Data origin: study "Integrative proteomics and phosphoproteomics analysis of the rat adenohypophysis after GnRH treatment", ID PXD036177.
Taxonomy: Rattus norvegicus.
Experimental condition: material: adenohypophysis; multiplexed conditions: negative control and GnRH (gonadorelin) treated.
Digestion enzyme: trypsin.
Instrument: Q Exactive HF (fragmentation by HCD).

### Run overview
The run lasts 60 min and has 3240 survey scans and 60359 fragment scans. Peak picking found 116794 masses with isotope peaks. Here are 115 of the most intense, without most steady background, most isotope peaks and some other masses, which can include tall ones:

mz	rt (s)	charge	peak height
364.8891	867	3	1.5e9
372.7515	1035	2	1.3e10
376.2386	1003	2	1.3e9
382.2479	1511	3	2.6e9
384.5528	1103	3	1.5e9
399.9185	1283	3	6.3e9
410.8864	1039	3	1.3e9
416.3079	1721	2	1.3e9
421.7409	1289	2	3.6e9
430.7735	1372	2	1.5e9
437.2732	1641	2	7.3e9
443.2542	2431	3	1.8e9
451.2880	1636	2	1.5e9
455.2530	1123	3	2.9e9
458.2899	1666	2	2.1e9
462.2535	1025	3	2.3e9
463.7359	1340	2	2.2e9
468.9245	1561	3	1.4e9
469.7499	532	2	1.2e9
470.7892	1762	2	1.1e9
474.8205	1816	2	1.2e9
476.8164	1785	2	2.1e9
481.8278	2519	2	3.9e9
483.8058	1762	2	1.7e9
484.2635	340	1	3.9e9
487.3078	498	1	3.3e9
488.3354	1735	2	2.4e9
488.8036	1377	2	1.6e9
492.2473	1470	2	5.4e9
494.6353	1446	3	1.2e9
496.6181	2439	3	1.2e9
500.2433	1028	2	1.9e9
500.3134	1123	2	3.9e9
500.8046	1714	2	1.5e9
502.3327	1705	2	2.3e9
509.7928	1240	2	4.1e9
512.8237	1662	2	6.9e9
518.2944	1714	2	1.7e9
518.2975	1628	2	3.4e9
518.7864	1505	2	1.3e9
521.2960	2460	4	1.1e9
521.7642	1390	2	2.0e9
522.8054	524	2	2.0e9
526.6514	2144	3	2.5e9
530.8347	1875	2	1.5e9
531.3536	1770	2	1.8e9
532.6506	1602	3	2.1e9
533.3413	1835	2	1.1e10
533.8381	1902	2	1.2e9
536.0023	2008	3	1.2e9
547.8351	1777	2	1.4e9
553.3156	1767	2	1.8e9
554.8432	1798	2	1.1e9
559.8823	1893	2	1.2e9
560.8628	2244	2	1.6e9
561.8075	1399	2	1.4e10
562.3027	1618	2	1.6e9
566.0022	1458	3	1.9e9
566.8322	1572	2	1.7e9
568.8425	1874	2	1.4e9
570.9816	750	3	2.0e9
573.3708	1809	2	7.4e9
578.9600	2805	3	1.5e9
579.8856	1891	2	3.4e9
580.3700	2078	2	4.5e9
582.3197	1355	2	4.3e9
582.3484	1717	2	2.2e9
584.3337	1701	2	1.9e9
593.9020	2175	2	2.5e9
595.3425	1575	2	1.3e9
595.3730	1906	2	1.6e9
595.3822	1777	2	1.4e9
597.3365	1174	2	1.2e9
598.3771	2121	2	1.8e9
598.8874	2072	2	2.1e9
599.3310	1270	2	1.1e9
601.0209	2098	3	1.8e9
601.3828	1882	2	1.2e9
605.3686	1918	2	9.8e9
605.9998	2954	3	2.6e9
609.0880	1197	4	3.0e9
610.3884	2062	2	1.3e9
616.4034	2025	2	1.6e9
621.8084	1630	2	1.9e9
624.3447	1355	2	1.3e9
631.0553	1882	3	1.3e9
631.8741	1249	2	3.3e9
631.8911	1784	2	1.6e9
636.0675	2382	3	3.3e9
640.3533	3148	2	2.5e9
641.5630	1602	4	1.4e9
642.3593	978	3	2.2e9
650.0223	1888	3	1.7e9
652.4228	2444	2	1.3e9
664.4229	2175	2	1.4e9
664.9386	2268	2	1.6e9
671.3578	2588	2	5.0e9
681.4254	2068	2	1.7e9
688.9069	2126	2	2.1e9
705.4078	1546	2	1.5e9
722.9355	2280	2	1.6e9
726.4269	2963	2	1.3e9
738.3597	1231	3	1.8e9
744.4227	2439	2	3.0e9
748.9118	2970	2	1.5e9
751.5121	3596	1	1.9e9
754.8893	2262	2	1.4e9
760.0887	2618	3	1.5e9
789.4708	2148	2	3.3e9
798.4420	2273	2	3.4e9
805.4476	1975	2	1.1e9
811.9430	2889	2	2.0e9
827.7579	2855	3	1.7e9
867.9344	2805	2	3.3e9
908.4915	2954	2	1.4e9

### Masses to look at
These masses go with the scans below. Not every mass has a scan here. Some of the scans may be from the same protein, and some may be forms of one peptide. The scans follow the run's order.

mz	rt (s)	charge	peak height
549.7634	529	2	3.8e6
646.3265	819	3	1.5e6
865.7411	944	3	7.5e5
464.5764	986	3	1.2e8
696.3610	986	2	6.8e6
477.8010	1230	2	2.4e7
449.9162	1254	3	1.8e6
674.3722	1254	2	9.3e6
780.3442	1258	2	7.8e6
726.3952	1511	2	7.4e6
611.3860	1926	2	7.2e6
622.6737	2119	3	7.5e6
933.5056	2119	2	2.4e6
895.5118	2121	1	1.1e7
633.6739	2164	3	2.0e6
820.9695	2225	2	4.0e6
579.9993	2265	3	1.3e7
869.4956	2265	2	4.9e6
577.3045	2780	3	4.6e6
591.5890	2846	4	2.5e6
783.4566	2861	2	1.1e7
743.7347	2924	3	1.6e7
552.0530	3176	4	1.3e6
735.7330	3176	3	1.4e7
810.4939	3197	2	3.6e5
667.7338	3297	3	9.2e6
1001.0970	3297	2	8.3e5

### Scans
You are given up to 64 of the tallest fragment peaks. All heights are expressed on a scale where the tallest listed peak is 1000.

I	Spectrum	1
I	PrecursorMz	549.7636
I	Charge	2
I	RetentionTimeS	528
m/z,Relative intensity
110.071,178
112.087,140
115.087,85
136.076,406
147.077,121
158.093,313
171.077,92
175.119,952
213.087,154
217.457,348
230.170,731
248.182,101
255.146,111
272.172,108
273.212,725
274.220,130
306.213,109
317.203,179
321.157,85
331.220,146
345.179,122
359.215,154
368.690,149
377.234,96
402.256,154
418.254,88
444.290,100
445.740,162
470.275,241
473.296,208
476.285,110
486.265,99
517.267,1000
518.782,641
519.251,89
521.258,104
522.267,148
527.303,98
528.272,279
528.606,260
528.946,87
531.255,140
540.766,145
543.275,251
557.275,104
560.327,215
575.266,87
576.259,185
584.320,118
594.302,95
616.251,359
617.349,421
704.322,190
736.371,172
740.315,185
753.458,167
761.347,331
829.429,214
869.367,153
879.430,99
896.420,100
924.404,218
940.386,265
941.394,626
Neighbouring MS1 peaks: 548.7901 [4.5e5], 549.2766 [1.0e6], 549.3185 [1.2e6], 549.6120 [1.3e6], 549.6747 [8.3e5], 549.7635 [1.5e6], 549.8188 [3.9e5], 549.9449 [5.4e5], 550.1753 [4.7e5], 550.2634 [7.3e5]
Shortlist:
#1 [TMT6plex]-EC[Carbamidomethyl]GQGYR 98%
Source protein: Thrombospondin type-1 domain-containing protein 7A (Thsd7a, F1MA97)
Assignments:
175.119,y1
230.170,cleaved tag
136.076,Imm-Y
761.347,b5
158.093,y1-NH3
924.404,b6
704.322,b4
576.259,b3
740.315,y6
359.215,b1
331.220,a1
540.766,p-H2O++
112.087,Imm-R-NH3
896.420,a6
519.251,b2
321.157,y2-NH3

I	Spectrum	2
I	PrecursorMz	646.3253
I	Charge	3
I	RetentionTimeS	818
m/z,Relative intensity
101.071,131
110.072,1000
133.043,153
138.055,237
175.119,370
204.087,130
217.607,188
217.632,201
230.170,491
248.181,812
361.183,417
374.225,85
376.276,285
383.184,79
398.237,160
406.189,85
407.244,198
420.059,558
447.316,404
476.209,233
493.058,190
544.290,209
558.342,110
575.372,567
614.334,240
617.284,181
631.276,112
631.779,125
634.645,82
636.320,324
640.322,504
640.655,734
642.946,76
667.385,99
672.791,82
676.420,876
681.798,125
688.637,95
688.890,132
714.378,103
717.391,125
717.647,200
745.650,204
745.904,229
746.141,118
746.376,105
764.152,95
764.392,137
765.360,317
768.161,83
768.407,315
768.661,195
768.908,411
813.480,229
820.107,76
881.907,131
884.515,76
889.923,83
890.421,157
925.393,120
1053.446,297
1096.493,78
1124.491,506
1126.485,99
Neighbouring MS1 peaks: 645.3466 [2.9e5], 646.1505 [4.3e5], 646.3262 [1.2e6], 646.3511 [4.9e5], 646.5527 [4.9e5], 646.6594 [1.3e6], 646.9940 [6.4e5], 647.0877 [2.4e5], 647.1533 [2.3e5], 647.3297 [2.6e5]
Shortlist:
#1 [TMT6plex]-YQDEC[Carbamidomethyl]QAHTQAK[TMT6plex] 99%
Source protein: Ubinuclein 1 (Ubn1, D4A8C6)
Assignments:
110.072,Imm-H
676.420,y4
640.655,p-NH3+++
575.372,y3
1124.491,b7
640.322,p-H2O+++
230.170,cleaved tag
447.316,y2
636.320,b3
765.360,b4
1053.446,b6
376.276,y1
813.480,y5
407.244,y5++
398.237,y5-H2O++
133.043,Imm-C(cam)
101.071,Imm-Q
681.798,b9++
631.779,b8++ 13C
925.393,b5
631.276,b8++
558.342,y3-NH3
672.791,b9-H2O++
1096.493,a7
884.515,y6

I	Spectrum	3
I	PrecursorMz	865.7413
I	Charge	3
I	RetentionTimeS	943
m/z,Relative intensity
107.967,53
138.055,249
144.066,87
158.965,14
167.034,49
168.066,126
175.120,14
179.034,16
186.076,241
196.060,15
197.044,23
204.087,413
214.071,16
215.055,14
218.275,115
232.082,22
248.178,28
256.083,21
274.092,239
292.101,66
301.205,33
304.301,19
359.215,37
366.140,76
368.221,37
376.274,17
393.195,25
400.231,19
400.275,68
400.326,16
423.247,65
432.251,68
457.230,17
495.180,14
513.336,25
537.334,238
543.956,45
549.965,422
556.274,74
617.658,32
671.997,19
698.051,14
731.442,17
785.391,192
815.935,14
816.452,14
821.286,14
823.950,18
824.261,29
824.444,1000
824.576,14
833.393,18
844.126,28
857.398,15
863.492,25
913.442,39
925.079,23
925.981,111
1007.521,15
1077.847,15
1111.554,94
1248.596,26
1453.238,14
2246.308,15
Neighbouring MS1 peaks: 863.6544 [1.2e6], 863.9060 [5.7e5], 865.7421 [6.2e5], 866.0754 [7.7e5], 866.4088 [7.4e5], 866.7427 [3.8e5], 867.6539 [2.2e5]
Shortlist:
#1 [TMT6plex]-AVHPTQPSSNPAGR + O-linked sugar of composition HexNAc1Hex1NeuAc2 (+947.323 Da) (site open) 90%
Source protein: Thrombospondin type-1 domain-containing protein 7A (Thsd7a, F1MA97)
Assignments:
824.444,Y0++
549.965,Y0+++
204.087,oxonium HexNAc
138.055,oxonium HexNAc fragment
186.076,oxonium HexNAc-H2O
274.092,oxonium NeuAc-H2O
537.334,b3
785.391,y8
168.066,oxonium HexNAc-2H2O
925.981,Y1++
1111.554,y11
144.066,oxonium HexNAc fragment
366.140,oxonium HexHexNAc
556.274,y11++
432.251,b6++
400.275,b2
292.101,oxonium NeuAc
423.247,b6-H2O++
913.442,y9
368.221,b5++
359.215,b5-H2O++
301.205,b1
617.658,Y1+++
1248.596,y12
863.492,b6
393.195,y8++
400.231,y4
457.230,y9++
175.120,y1

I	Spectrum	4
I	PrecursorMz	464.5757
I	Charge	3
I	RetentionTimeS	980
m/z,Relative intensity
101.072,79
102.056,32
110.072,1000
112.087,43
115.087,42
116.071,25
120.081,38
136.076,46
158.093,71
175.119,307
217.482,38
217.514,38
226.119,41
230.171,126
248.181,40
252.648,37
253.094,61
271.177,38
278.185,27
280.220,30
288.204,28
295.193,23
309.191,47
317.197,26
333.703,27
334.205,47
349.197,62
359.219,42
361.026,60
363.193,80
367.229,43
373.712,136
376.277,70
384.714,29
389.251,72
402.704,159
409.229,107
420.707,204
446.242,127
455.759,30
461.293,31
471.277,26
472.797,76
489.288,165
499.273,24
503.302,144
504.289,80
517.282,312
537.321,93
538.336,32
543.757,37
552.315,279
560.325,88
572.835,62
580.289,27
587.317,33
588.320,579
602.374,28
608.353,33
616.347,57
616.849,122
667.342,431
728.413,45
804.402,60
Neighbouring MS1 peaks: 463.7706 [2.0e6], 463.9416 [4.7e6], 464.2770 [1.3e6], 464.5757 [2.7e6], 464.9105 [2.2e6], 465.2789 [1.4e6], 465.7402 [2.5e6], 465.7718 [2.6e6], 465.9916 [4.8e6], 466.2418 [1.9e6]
Shortlist:
#1 [TMT6plex]-ESAAHDYTLR 99%
Source protein: Tyrosine-protein phosphatase non-receptor type 11 (Ptpn11, P41499)
Assignments:
110.072,Imm-H
588.320,b4
667.342,y5
517.282,b3
175.119,y1
552.315,y4
420.707,b6++
489.288,a3
402.704,y6++
446.242,b2
230.171,cleaved tag
560.325,a4
363.193,b5++
389.251,y3
158.093,y1-NH3
253.094,int(HD)
804.402,y6
136.076,Imm-Y
112.087,Imm-R-NH3
271.177,y2-NH3
543.757,b8-H2O++
102.056,Imm-E
288.204,y2
499.273,b3-H2O

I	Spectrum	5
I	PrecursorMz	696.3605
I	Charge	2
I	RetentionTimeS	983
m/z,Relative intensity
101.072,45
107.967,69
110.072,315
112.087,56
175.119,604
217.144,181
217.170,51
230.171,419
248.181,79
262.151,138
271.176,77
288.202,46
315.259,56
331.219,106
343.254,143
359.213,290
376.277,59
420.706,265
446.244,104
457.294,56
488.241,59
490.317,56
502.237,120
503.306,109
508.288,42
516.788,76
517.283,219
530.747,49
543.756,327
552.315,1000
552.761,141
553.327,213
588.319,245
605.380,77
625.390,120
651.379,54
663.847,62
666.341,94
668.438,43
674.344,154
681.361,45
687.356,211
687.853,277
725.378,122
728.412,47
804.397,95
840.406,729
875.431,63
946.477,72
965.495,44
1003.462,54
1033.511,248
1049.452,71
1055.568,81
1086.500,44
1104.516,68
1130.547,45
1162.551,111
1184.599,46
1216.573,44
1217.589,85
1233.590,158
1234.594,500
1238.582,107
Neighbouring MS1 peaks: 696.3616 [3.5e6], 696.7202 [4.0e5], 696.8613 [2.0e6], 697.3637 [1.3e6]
The same neutral mass as scan 4, in a different charge state and at about the same time. Recurring here: scan 4's b2, b3, b4, b6++, y1, y2, y4 and y6.
Shortlist:
#1 [TMT6plex]-ESAAHDYTLR 99%
Source protein: Tyrosine-protein phosphatase non-receptor type 11 (Ptpn11, P41499)
Assignments:
552.315,y4
840.406,b6
175.119,y1
230.171,cleaved tag
543.756,b8-H2O++
110.072,Imm-H
359.213,b1
687.853,p-NH3++
420.706,b6++
1033.511,y9
588.319,b4
517.283,b3
687.356,p-H2O++
552.761,b8++
725.378,b5
502.237,b7++
331.219,a1
446.244,b2
804.397,y6
1217.589,b9
271.176,y2-NH3
946.477,y8
1104.516,b8
875.431,y7
112.087,Imm-R-NH3
1003.462,b7
288.202,y2
1086.500,b8-H2O

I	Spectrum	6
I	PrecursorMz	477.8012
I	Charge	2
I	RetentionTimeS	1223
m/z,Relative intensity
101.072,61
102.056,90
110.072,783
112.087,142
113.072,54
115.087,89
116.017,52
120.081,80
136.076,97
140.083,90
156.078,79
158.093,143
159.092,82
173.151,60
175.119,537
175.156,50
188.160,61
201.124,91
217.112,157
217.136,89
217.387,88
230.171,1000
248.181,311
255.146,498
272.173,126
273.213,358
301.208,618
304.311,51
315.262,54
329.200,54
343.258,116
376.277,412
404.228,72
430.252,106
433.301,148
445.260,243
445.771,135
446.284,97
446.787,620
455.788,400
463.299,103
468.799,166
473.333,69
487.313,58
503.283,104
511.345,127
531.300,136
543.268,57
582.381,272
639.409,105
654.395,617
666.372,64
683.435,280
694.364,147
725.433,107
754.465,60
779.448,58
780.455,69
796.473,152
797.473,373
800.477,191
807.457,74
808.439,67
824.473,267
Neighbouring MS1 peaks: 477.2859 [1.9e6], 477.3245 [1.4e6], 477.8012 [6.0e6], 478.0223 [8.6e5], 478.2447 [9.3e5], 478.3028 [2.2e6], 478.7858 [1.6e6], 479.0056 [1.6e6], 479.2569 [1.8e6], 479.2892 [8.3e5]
Shortlist:
#1 [TMT6plex]-APLATPR 55%
Source protein: NAD-dependent protein deacetylase sirtuin-2 (Sirt2, Q5RJQ4), if the peptide is right
Assignments:
230.171,cleaved tag
301.208,b1
654.395,y6
175.119,y1
255.146,y2-NH3
273.213,a1
683.435,b5
582.381,b4
468.799,p-H2O++
158.093,y1-NH3
112.087,Imm-R-NH3
511.345,b3
272.173,y2

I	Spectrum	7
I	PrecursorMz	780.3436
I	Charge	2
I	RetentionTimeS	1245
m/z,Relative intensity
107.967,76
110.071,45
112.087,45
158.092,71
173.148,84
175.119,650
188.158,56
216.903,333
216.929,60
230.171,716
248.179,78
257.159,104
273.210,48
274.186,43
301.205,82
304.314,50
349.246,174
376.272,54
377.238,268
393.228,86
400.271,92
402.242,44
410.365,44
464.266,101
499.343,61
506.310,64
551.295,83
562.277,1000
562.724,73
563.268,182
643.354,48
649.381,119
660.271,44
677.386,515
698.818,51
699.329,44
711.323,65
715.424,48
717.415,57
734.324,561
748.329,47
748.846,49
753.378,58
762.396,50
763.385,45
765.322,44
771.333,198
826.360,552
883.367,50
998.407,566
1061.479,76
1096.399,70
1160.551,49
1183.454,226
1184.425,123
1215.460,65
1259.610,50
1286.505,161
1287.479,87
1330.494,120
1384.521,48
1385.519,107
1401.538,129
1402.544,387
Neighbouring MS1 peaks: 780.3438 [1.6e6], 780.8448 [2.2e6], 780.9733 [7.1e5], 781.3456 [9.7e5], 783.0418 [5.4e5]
Shortlist:
#1 [TMT6plex]-FSSC[Carbamidomethyl]N[Deamidated]GDC[Carbamidomethyl]GAVR 99%
Source protein: Thrombospondin type-1 domain-containing protein 7A (Thsd7a, F1MA97)
Assignments:
562.277,y5
230.171,cleaved tag
175.119,y1
998.407,b7
734.324,y7
826.360,b5
377.238,b1
1183.454,y11
771.333,p-H2O++
349.246,a1
1286.505,b10
257.159,y2-NH3
464.266,b2
551.295,b3
158.092,y1-NH3
1096.399,y10
711.323,b4
1215.460,b9
883.367,b6
112.087,Imm-R-NH3
660.271,y6-NH3
402.242,y4
274.186,y2

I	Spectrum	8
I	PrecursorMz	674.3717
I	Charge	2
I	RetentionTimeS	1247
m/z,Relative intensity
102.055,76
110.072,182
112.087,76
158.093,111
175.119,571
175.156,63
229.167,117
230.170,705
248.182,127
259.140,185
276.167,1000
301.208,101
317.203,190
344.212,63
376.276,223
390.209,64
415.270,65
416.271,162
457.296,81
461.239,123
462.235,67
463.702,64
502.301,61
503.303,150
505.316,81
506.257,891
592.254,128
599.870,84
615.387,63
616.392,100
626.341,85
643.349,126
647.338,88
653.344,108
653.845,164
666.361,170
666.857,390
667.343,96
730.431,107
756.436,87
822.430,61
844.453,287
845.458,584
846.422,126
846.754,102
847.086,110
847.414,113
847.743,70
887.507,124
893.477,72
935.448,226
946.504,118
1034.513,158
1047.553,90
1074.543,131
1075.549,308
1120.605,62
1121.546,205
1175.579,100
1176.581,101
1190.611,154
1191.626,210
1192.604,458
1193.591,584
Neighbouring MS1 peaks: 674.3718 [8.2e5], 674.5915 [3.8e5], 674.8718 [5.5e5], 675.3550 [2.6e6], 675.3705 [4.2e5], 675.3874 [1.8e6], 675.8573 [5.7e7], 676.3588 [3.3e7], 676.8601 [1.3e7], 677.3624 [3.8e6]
Shortlist:
#1 [TMT6plex]-AC[Carbamidomethyl]PDAVEK[TMT6plex] 90%
Source protein: Thrombospondin type-1 domain-containing protein 7A (Thsd7a, F1MA97)
Assignments:
230.170,cleaved tag
376.276,y1
887.507,y6
461.239,b2
301.208,b1
505.316,y2
102.055,Imm-E

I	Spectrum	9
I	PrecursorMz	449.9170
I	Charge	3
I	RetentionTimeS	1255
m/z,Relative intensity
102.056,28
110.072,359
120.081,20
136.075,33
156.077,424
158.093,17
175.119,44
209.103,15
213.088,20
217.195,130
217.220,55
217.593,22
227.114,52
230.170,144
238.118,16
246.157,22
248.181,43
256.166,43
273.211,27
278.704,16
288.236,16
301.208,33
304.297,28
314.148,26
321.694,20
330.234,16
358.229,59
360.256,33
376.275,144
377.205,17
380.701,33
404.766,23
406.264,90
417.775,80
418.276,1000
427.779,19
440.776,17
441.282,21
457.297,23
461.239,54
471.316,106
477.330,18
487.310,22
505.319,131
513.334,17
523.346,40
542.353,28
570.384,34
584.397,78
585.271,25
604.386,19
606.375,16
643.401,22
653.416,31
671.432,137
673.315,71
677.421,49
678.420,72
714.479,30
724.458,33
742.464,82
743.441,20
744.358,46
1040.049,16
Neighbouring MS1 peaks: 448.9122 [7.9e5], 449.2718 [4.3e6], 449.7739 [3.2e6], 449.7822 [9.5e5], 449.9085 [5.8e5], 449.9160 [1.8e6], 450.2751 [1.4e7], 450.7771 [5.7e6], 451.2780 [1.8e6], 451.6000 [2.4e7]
The same neutral mass as scan 8, at another charge and at about the same time. The peaks in common include that scan's b1, b2, y1 and y2.
Shortlist:
#1 [TMT6plex]-AC[Carbamidomethyl]PDAVEK[TMT6plex] 90%
Source protein: Thrombospondin type-1 domain-containing protein 7A (Thsd7a, F1MA97)
Assignments:
376.275,y1
230.170,cleaved tag
505.319,y2
673.315,b4
461.239,b2
744.358,b5
301.208,b1
102.056,Imm-E
273.211,a1
487.310,y2-H2O
604.386,y3

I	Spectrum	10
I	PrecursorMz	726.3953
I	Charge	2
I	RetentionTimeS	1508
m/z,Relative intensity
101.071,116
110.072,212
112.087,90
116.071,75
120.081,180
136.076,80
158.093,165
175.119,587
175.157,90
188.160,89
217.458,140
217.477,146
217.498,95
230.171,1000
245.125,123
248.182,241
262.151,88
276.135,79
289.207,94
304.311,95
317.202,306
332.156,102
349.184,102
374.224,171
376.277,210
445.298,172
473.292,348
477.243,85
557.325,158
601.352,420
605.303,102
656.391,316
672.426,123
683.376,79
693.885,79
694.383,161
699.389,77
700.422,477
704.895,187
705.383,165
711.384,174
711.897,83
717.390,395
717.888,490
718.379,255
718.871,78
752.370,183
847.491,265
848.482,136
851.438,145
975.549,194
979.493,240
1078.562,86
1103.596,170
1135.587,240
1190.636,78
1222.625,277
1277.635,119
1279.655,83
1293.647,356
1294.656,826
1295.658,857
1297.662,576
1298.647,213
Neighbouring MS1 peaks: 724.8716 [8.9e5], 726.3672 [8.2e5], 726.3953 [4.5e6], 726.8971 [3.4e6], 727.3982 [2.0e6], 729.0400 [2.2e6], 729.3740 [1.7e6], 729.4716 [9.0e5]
Shortlist:
#1 [TMT6plex]-SGVQVFQQSSR 99%
Source protein: 5'-3' exoribonuclease 1 (Xrn1, D4ABN8)
Assignments:
230.171,cleaved tag
175.119,y1
717.888,p-NH3++
700.422,b5
601.352,b4
717.390,p-H2O++
473.292,b3
317.202,b1
847.491,b6
979.493,y8
1135.587,y10
975.549,b7
752.370,y6
120.081,Imm-F
445.298,a3
374.224,b2
1103.596,b8
158.093,y1-NH3
851.438,y7
245.125,y2-NH3
672.426,a5
101.071,Imm-Q
332.156,y3-NH3
349.184,y3
605.303,y5
289.207,a1
112.087,Imm-R-NH3
262.151,y2
1078.562,y9
477.243,y4
276.135,int(FQ)
1190.636,b9

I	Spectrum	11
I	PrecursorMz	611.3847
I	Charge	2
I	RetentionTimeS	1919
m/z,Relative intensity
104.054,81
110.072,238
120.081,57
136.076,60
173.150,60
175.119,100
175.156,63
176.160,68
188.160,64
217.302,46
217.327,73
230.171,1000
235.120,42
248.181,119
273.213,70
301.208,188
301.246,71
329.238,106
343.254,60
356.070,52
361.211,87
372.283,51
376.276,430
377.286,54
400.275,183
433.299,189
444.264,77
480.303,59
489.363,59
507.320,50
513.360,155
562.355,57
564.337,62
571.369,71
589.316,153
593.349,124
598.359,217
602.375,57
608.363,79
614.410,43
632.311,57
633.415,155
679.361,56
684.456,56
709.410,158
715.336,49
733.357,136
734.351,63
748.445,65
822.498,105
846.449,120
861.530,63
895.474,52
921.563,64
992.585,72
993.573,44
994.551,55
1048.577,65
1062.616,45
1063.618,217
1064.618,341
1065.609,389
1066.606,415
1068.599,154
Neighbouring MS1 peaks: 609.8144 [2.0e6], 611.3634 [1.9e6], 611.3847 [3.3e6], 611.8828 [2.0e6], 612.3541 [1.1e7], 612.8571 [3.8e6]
Shortlist:
#1 [TMT6plex]-AVITTMK[TMT6plex] 99%
Source protein: 3-dehydrosphinganine reductase (Kdsr, A0A8I6AMK1)
Assignments:
230.171,cleaved tag
376.276,y1
301.208,b1
400.275,b2
709.410,y4
513.360,b3
822.498,y5
104.054,Imm-M
608.363,y3
273.213,a1
921.563,y6
602.375,p-H2O++
372.283,a2
507.320,y2
614.410,b4

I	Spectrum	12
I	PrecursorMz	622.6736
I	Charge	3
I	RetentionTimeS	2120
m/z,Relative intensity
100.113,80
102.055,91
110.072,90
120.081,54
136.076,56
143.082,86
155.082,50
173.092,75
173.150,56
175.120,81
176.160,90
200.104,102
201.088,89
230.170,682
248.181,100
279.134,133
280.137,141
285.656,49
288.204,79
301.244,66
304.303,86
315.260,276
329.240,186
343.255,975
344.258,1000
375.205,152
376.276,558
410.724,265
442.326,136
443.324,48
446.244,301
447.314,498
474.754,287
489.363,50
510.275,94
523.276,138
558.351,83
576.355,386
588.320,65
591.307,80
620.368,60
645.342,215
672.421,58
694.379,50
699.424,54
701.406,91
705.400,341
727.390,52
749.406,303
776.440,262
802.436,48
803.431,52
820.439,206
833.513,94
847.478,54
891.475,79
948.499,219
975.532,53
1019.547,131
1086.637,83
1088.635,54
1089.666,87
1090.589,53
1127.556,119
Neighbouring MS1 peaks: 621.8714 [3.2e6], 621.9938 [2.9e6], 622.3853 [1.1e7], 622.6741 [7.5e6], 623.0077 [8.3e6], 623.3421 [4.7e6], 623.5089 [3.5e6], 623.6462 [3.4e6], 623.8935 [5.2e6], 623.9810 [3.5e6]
Shortlist:
#1 [TMT6plex]-YLNEAAGAAAEEAK[TMT6plex] 95%
Source protein: 5'-3' exoribonuclease 1 (Xrn1, D4ABN8)
Assignments:
230.170,cleaved tag
376.276,y1
447.314,y2
576.355,y3
705.400,y4
749.406,b4
776.440,y5
948.499,b7
820.439,b5
1019.547,b8
200.104,int(AAG)
102.055,Imm-E
558.351,y3-H2O
891.475,b6
620.368,b3
136.076,Imm-Y
847.478,y6
1090.589,b9
975.532,y8
802.436,b5-H2O

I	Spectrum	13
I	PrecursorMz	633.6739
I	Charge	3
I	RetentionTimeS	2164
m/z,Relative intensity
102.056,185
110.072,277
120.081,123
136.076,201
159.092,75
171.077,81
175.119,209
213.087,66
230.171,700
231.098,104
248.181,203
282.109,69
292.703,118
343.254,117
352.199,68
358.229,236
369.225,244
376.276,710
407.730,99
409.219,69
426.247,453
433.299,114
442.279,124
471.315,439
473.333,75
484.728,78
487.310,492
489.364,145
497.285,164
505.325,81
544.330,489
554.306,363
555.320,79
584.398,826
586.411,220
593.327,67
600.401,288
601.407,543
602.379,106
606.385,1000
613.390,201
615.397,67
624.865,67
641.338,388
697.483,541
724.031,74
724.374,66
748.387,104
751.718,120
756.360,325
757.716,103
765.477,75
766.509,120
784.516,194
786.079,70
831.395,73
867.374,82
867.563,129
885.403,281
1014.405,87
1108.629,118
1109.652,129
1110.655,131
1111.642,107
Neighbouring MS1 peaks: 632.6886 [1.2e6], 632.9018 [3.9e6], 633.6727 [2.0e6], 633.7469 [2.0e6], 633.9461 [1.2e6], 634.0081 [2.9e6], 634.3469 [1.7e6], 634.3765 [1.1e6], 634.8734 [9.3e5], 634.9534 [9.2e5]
Shortlist:
#1 [TMT6plex]-QILLSTEEDSGAGPPR 99%
Source protein: Rho guanine nucleotide exchange factor 1 (Arhgef1, Q9Z1I6)
Assignments:
584.398,b3
230.171,cleaved tag
697.483,b4
426.247,y4
471.315,b2
641.338,y7
554.306,y6
756.360,y8
885.403,y9
369.225,y3
358.229,b1
175.119,y1
784.516,b5
102.056,Imm-E
497.285,y5
766.509,b5-H2O
409.219,y4-NH3
352.199,y3-NH3

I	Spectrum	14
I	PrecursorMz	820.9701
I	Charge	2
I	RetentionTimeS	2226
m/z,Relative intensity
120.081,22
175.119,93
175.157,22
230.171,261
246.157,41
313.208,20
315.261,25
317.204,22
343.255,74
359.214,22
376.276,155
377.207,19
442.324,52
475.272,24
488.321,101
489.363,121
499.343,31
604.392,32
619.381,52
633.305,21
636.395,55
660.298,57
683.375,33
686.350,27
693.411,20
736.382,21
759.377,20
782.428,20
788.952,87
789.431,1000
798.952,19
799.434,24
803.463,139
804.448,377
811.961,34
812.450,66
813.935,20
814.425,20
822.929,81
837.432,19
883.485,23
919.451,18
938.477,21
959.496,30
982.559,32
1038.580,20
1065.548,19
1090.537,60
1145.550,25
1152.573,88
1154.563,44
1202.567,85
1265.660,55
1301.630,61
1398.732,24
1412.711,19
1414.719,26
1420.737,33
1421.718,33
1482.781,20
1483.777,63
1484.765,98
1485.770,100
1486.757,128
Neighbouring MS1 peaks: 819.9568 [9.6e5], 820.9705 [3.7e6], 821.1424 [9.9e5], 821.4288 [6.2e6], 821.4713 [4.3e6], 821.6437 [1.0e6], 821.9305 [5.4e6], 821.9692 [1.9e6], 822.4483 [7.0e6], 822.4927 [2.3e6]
Shortlist:
#1 [TMT6plex]-SGTFNTTVDIK[TMT6plex] 99%
Source protein: Dynamin-like GTPase OPA1, mitochondrial (Opa1, Q2TA68)
Assignments:
230.171,cleaved tag
376.276,y1
489.363,y2
1152.573,b9
812.450,p-NH3++
1265.660,b10
811.961,p-H2O++
604.392,y3
475.272,b3
120.081,Imm-F
317.204,b1
736.382,b5
938.477,b7
837.432,b6

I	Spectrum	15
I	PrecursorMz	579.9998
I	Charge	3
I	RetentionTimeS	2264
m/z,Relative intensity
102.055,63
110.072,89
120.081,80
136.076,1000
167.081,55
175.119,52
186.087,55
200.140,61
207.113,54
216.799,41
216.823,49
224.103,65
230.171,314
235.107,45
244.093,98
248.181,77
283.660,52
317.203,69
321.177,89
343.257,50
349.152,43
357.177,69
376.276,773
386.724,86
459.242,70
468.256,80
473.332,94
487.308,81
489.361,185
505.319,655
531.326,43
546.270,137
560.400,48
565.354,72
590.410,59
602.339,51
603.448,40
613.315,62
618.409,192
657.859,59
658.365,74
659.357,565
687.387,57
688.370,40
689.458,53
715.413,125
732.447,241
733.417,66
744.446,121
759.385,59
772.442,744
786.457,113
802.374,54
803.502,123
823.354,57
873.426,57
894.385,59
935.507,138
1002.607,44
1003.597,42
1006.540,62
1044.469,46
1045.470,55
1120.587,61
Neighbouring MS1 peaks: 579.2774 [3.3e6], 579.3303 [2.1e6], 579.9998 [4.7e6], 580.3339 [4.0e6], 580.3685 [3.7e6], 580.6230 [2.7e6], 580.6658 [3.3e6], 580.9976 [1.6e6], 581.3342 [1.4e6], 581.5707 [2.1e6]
Shortlist:
#1 [TMT6plex]-SPSTGLYANLEK[TMT6plex] 99%
Source protein: NAD-dependent protein deacetylase sirtuin-2 (Sirt2, Q5RJQ4)
Assignments:
136.076,Imm-Y
376.276,y1
772.442,b6
505.319,y2
659.357,b5
230.171,cleaved tag
732.447,y4
618.409,y3
935.507,b7
744.446,a6
786.457,y5-NH3
487.308,y2-H2O
317.203,b1
357.177,int(NLE)
102.055,Imm-E
1006.540,b8
1120.587,b9
186.087,int(AN)
207.113,int(YA-CO)
602.339,b4
235.107,int(YA)
349.152,int(YAN)

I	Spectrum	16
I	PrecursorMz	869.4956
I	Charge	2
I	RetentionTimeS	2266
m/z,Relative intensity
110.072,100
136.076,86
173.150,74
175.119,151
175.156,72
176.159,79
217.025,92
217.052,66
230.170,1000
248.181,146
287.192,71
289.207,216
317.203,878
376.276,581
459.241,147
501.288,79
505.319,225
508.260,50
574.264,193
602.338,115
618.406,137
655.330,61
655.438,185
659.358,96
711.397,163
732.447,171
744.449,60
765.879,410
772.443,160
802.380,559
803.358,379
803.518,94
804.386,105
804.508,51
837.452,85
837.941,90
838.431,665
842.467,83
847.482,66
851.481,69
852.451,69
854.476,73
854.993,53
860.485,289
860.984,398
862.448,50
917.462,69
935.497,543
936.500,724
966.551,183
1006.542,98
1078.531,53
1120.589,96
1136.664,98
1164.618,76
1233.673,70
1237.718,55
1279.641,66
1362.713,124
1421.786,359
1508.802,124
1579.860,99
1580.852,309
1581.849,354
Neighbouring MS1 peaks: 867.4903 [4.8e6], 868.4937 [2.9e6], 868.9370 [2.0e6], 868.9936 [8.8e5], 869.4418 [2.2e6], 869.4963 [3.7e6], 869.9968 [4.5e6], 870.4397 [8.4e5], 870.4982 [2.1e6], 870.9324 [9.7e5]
Same neutral mass as scan 15, in a different charge state and at about the same time. Shared peaks include scan 15's b6, b7, b8, b9, y1, y2, y3 and y4.
Shortlist:
#1 [TMT6plex]-SPSTGLYANLEK[TMT6plex] 99%
Source protein: NAD-dependent protein deacetylase sirtuin-2 (Sirt2, Q5RJQ4)
Assignments:
230.170,cleaved tag
317.203,b1
376.276,y1
935.497,b7
860.984,p-NH3++
1421.786,y11
860.485,p-H2O++
505.319,y2
289.207,a1
966.551,y6
732.447,y4
711.397,y11++
772.443,b6
618.406,y3
1362.713,b11
602.338,b4
1136.664,y8
1006.542,b8
659.358,b5
1120.589,b9
136.076,Imm-Y
501.288,b3
1233.673,b10
744.449,a6

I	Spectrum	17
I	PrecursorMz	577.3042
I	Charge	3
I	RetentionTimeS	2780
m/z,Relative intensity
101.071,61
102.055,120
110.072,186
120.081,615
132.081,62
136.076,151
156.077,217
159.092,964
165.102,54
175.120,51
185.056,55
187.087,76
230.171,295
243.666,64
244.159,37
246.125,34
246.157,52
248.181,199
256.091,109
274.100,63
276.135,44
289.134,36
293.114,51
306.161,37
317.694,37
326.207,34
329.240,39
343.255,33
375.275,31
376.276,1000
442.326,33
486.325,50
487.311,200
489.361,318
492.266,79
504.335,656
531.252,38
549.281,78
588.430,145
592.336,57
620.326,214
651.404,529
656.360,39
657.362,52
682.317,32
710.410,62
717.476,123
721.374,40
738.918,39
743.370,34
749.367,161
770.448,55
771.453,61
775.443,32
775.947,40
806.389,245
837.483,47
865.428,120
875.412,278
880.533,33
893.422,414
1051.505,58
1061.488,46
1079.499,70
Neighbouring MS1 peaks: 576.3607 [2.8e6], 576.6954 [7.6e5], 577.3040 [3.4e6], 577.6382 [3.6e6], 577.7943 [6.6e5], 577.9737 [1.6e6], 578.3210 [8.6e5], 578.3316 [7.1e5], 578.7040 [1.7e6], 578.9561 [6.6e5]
Shortlist:
#1 [TMT6plex]-FDGAEGSWFQK[TMT6plex] 99%
Source protein: Rho guanine nucleotide exchange factor 1 (Arhgef1, Q9Z1I6)
Assignments:
376.276,y1
159.092,Imm-W
504.335,y2
120.081,Imm-F
651.404,y3
893.422,b7
230.171,cleaved tag
875.412,b7-H2O
806.389,b6
620.326,b4
487.311,y2-NH3
749.367,b5
102.055,Imm-E
865.428,a7
492.266,b2
1079.499,b8
101.071,Imm-Q
1051.505,a8
486.325,y2-H2O
837.483,y4
1061.488,b8-H2O
276.135,int(FQ)
721.374,a5
244.159,y2-NH3++
317.694,y3-NH3++
326.207,y3++

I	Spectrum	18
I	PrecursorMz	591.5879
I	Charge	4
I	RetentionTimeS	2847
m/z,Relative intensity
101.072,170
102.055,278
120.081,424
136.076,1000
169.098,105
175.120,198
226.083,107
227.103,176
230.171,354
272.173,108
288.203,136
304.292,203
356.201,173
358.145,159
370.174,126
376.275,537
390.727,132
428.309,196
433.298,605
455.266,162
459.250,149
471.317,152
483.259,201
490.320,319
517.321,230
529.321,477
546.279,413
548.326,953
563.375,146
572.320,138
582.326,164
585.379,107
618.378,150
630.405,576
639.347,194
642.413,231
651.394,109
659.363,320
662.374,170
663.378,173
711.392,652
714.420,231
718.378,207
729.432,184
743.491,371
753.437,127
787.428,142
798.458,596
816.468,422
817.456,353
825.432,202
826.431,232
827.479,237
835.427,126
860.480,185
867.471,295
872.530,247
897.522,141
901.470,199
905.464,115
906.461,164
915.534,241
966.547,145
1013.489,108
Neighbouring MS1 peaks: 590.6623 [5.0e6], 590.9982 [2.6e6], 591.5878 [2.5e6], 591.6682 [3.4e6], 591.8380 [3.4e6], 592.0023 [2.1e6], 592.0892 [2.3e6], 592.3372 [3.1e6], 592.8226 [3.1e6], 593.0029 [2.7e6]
Shortlist:
#1 [TMT6plex]-ELGLSSVPASGGLVGVYN[Deamidated]GK[TMT6plex] 99%
Source protein: Prenylcysteine oxidase 1 (Pcyox1, Q99ML5)
Assignments:
136.076,Imm-Y
548.326,y3
711.392,y4
433.298,y2
798.458,b6-H2O
376.275,y1
529.321,b3
816.468,b6
230.171,cleaved tag
867.471,y6
102.055,Imm-E
915.534,b7
642.413,b4
483.259,int(PASGGL)
729.432,b5
356.201,y4++
966.547,y7
897.522,b7-H2O
370.174,int(PASGG)

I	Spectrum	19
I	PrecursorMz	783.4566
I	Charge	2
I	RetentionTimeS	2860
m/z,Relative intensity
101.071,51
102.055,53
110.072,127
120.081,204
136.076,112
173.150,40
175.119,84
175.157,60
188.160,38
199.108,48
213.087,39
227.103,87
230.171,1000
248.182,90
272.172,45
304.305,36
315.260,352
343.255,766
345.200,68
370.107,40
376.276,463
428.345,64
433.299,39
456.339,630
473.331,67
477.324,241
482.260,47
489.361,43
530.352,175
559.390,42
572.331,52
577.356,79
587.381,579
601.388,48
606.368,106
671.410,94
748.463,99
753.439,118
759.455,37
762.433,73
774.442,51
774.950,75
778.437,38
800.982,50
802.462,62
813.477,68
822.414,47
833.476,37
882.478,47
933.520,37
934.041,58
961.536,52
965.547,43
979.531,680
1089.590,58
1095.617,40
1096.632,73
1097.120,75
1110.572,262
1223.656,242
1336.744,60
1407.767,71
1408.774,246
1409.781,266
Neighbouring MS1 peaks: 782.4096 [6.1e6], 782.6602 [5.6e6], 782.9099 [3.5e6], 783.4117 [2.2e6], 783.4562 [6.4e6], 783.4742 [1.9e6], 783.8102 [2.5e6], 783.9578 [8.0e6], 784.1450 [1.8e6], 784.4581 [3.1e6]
Shortlist:
#1 [TMT6plex]-IIMPEFETK[TMT6plex] 99%
Source protein: Tyrosine-protein phosphatase non-receptor type 11 (Ptpn11, P41499)
Assignments:
230.171,cleaved tag
343.255,b1
979.531,y6
456.339,b2
587.381,b3
376.276,y1
315.260,a1
1110.572,y7
1223.656,y8
477.324,y2
120.081,Imm-F
753.439,y4
606.368,y3
227.103,int(PE)
774.950,p-NH3++
813.477,b5
428.345,a2
1089.590,b7
102.055,Imm-E
199.108,int(PE-CO)
882.478,y5
559.390,a3

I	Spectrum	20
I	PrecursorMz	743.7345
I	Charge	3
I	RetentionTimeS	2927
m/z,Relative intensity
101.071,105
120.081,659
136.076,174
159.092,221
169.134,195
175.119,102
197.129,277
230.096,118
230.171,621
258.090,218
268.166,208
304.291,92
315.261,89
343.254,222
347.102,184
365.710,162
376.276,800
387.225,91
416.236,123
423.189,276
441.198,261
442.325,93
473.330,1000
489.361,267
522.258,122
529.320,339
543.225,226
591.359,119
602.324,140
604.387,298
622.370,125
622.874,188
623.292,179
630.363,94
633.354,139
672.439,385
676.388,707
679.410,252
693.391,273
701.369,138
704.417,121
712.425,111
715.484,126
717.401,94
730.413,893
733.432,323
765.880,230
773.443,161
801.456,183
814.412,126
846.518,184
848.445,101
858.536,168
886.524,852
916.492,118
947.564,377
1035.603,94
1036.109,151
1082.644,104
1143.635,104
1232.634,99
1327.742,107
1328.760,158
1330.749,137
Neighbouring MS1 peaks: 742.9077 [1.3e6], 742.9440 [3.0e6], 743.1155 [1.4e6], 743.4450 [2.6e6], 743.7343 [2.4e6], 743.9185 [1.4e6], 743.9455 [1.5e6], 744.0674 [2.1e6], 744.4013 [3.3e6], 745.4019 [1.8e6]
Shortlist:
#1 [TMT6plex]-DAIFPIPVAC[Carbamidomethyl]DAPC[Carbamidomethyl]PK[TMT6plex] 99%
Source protein: Thrombospondin type-1 domain-containing protein 7A (Thsd7a, F1MA97)
Assignments:
473.330,y2
730.413,y4
886.524,b6
376.276,y1
676.388,b4
120.081,Imm-F
230.171,cleaved tag
529.320,b3
197.129,int(PV)
543.225,int(PVAC[Carbamidomethyl]D)
258.090,int(PC[Carbamidomethyl])
268.166,int(PVA)
169.134,int(PV-CO)
347.102,int(AC[Carbamidomethyl]D)
801.456,y5
858.536,a6
365.710,y4++
773.443,b5
633.354,y3
416.236,b2
230.096,int(PC[Carbamidomethyl]-CO)
1082.644,b8

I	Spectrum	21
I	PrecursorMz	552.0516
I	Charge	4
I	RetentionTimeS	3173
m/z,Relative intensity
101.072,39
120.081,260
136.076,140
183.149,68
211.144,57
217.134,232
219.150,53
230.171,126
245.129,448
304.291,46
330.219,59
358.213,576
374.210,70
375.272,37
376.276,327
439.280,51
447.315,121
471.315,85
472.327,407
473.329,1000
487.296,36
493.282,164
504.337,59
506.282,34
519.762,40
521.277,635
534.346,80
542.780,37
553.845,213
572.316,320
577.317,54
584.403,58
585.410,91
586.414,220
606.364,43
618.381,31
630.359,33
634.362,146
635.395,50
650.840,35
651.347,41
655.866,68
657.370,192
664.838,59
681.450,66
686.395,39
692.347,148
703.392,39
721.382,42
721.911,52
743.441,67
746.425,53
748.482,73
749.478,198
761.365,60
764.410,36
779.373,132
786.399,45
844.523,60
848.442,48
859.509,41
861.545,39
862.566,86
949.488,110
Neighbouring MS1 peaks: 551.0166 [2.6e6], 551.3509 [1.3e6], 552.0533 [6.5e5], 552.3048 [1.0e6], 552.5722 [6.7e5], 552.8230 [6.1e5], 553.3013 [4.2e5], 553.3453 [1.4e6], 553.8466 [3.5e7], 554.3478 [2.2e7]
Shortlist:
#1 [TMT6plex]-EFADSLGIPFLETSAK[TMT6plex] + a sodium ion in place of a proton (+21.982 Da) (site open) 90%
Source protein: Ras-related protein Rab-1A (Rab1A, Q6NYB7)
Assignments:
358.213,int(IPF)
376.276,y1
572.316,y8++
120.081,Imm-F
657.370,y10++
692.347,b4
779.373,b5
230.171,cleaved tag
447.315,y2
949.488,b7
534.346,y3
761.365,b5-H2O
577.317,b3
635.395,y4
506.282,b2

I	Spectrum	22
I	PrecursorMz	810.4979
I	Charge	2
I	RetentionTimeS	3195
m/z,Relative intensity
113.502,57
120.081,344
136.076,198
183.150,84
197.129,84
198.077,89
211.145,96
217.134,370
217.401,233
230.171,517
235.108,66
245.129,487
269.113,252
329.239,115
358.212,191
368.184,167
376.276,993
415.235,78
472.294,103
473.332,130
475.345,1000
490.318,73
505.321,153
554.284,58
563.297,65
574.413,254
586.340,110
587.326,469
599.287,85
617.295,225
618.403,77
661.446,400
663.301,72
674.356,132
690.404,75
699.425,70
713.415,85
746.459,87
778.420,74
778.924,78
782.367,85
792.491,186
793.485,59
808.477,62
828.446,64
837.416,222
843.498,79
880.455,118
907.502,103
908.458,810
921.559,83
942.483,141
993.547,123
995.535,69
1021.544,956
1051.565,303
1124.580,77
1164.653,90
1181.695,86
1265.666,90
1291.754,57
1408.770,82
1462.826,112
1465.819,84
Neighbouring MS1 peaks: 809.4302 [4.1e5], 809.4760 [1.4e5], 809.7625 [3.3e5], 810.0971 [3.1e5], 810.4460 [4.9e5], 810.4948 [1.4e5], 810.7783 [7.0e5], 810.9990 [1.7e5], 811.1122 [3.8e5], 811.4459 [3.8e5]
Shortlist:
#1 [TMT6plex]-VQEIITW[Dioxidation]LK[TMT6plex] 40%
Source protein: 5'-3' exoribonuclease 1 (Xrn1, D4ABN8), if the peptide is right
Assignments:
376.276,y1
230.171,cleaved tag
329.239,b1
586.340,b3
921.559,y5
690.404,y3-NH3
699.425,b4
808.477,y4
1291.754,y8

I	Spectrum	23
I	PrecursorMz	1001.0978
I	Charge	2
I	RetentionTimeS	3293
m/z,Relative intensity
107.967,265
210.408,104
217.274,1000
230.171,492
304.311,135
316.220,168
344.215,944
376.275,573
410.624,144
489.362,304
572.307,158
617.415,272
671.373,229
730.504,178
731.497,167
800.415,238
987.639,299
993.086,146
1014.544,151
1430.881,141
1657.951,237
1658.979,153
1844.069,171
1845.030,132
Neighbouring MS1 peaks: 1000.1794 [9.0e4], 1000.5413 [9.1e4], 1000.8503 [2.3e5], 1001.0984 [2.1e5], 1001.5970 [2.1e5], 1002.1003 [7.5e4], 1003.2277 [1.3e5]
Shortlist:
#1 [TMT6plex]-NPMVETLGTVLQLK[TMT6plex] 99%
Source protein: Tyrosine-protein phosphatase non-receptor type 11 (Ptpn11, P41499)
Assignments:
344.215,b1
376.275,y1
230.171,cleaved tag
489.362,y2
987.639,y7
617.415,y3
800.415,b5
1657.951,y13
671.373,b4
730.504,y4
316.220,a1
572.307,b3
1014.544,b7

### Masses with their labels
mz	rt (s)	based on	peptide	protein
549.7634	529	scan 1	[TMT6plex]-EC[Carbamidomethyl]GQGYR	Thsd7a
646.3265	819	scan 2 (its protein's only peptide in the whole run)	[TMT6plex]-YQDEC[Carbamidomethyl]QAHTQAK[TMT6plex]	Ubn1 (rests on one peptide)
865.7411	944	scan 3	[TMT6plex]-AVHPTQPSSNPAGR + O-linked sugar of composition HexNAc1Hex1NeuAc2 (+947.323 Da) (site open)	Thsd7a
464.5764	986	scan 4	[TMT6plex]-ESAAHDYTLR	Ptpn11
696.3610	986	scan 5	[TMT6plex]-ESAAHDYTLR	Ptpn11
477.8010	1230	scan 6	[TMT6plex]-APLATPR (uncertain)	Sirt2, if the peptide is right
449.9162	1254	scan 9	[TMT6plex]-AC[Carbamidomethyl]PDAVEK[TMT6plex]	Thsd7a
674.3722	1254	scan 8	[TMT6plex]-AC[Carbamidomethyl]PDAVEK[TMT6plex]	Thsd7a
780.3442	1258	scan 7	[TMT6plex]-FSSC[Carbamidomethyl]N[Deamidated]GDC[Carbamidomethyl]GAVR	Thsd7a
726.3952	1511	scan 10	[TMT6plex]-SGVQVFQQSSR	Xrn1
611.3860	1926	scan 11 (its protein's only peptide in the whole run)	[TMT6plex]-AVITTMK[TMT6plex]	Kdsr (rests on one peptide)
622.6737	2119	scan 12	[TMT6plex]-YLNEAAGAAAEEAK[TMT6plex]	Xrn1
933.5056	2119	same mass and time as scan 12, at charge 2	[TMT6plex]-YLNEAAGAAAEEAK[TMT6plex]	Xrn1
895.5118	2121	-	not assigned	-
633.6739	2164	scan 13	[TMT6plex]-QILLSTEEDSGAGPPR	Arhgef1
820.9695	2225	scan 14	[TMT6plex]-SGTFNTTVDIK[TMT6plex]	Opa1
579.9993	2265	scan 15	[TMT6plex]-SPSTGLYANLEK[TMT6plex]	Sirt2
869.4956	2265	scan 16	[TMT6plex]-SPSTGLYANLEK[TMT6plex]	Sirt2
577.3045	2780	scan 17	[TMT6plex]-FDGAEGSWFQK[TMT6plex]	Arhgef1
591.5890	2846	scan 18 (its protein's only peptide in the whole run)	[TMT6plex]-ELGLSSVPASGGLVGVYN[Deamidated]GK[TMT6plex]	Pcyox1 (rests on one peptide)
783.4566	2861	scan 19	[TMT6plex]-IIMPEFETK[TMT6plex]	Ptpn11
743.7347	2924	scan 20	[TMT6plex]-DAIFPIPVAC[Carbamidomethyl]DAPC[Carbamidomethyl]PK[TMT6plex]	Thsd7a
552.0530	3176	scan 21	[TMT6plex]-EFADSLGIPFLETSAK[TMT6plex] plus a sodium ion in place of a proton (+21.982 Da), site not determined	Rab1A
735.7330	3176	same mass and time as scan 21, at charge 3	[TMT6plex]-EFADSLGIPFLETSAK[TMT6plex] and a sodium ion in place of a proton (+21.982 Da), position not fixed by the fragments	Rab1A
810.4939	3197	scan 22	[TMT6plex]-VQEIITW[Dioxidation]LK[TMT6plex] (only a guess)	Xrn1, if the peptide is right
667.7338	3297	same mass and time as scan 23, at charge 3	[TMT6plex]-NPMVETLGTVLQLK[TMT6plex]	Ptpn11
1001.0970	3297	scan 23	[TMT6plex]-NPMVETLGTVLQLK[TMT6plex]	Ptpn11

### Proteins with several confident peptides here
- Scans 1, 3, 7, 8, 9 and 20: 5 peptides of Thrombospondin type-1 domain-containing protein 7A (Thsd7a, F1MA97). These scans cover residues 607-622, 904-915, 982-988, 1192-1199 and 1564-1577 of its 1645 residues.
- Scans 4, 5, 19 and 23: 3 peptides of Tyrosine-protein phosphatase non-receptor type 11 (Ptpn11, P41499). These scans cover residues 200-213, 309-317 and 390-399 of its 593 residues.
- Scans 10 and 12: 2 peptides of 5'-3' exoribonuclease 1 (Xrn1, D4ABN8). These scans cover residues 369-382 and 674-684 of its 1719 residues. Scan 22 may belong here too.
- Scans 13 and 17: 2 peptides of Rho guanine nucleotide exchange factor 1 (Arhgef1, Q9Z1I6). These scans cover residues 498-508 and 834-849 of its 919 residues.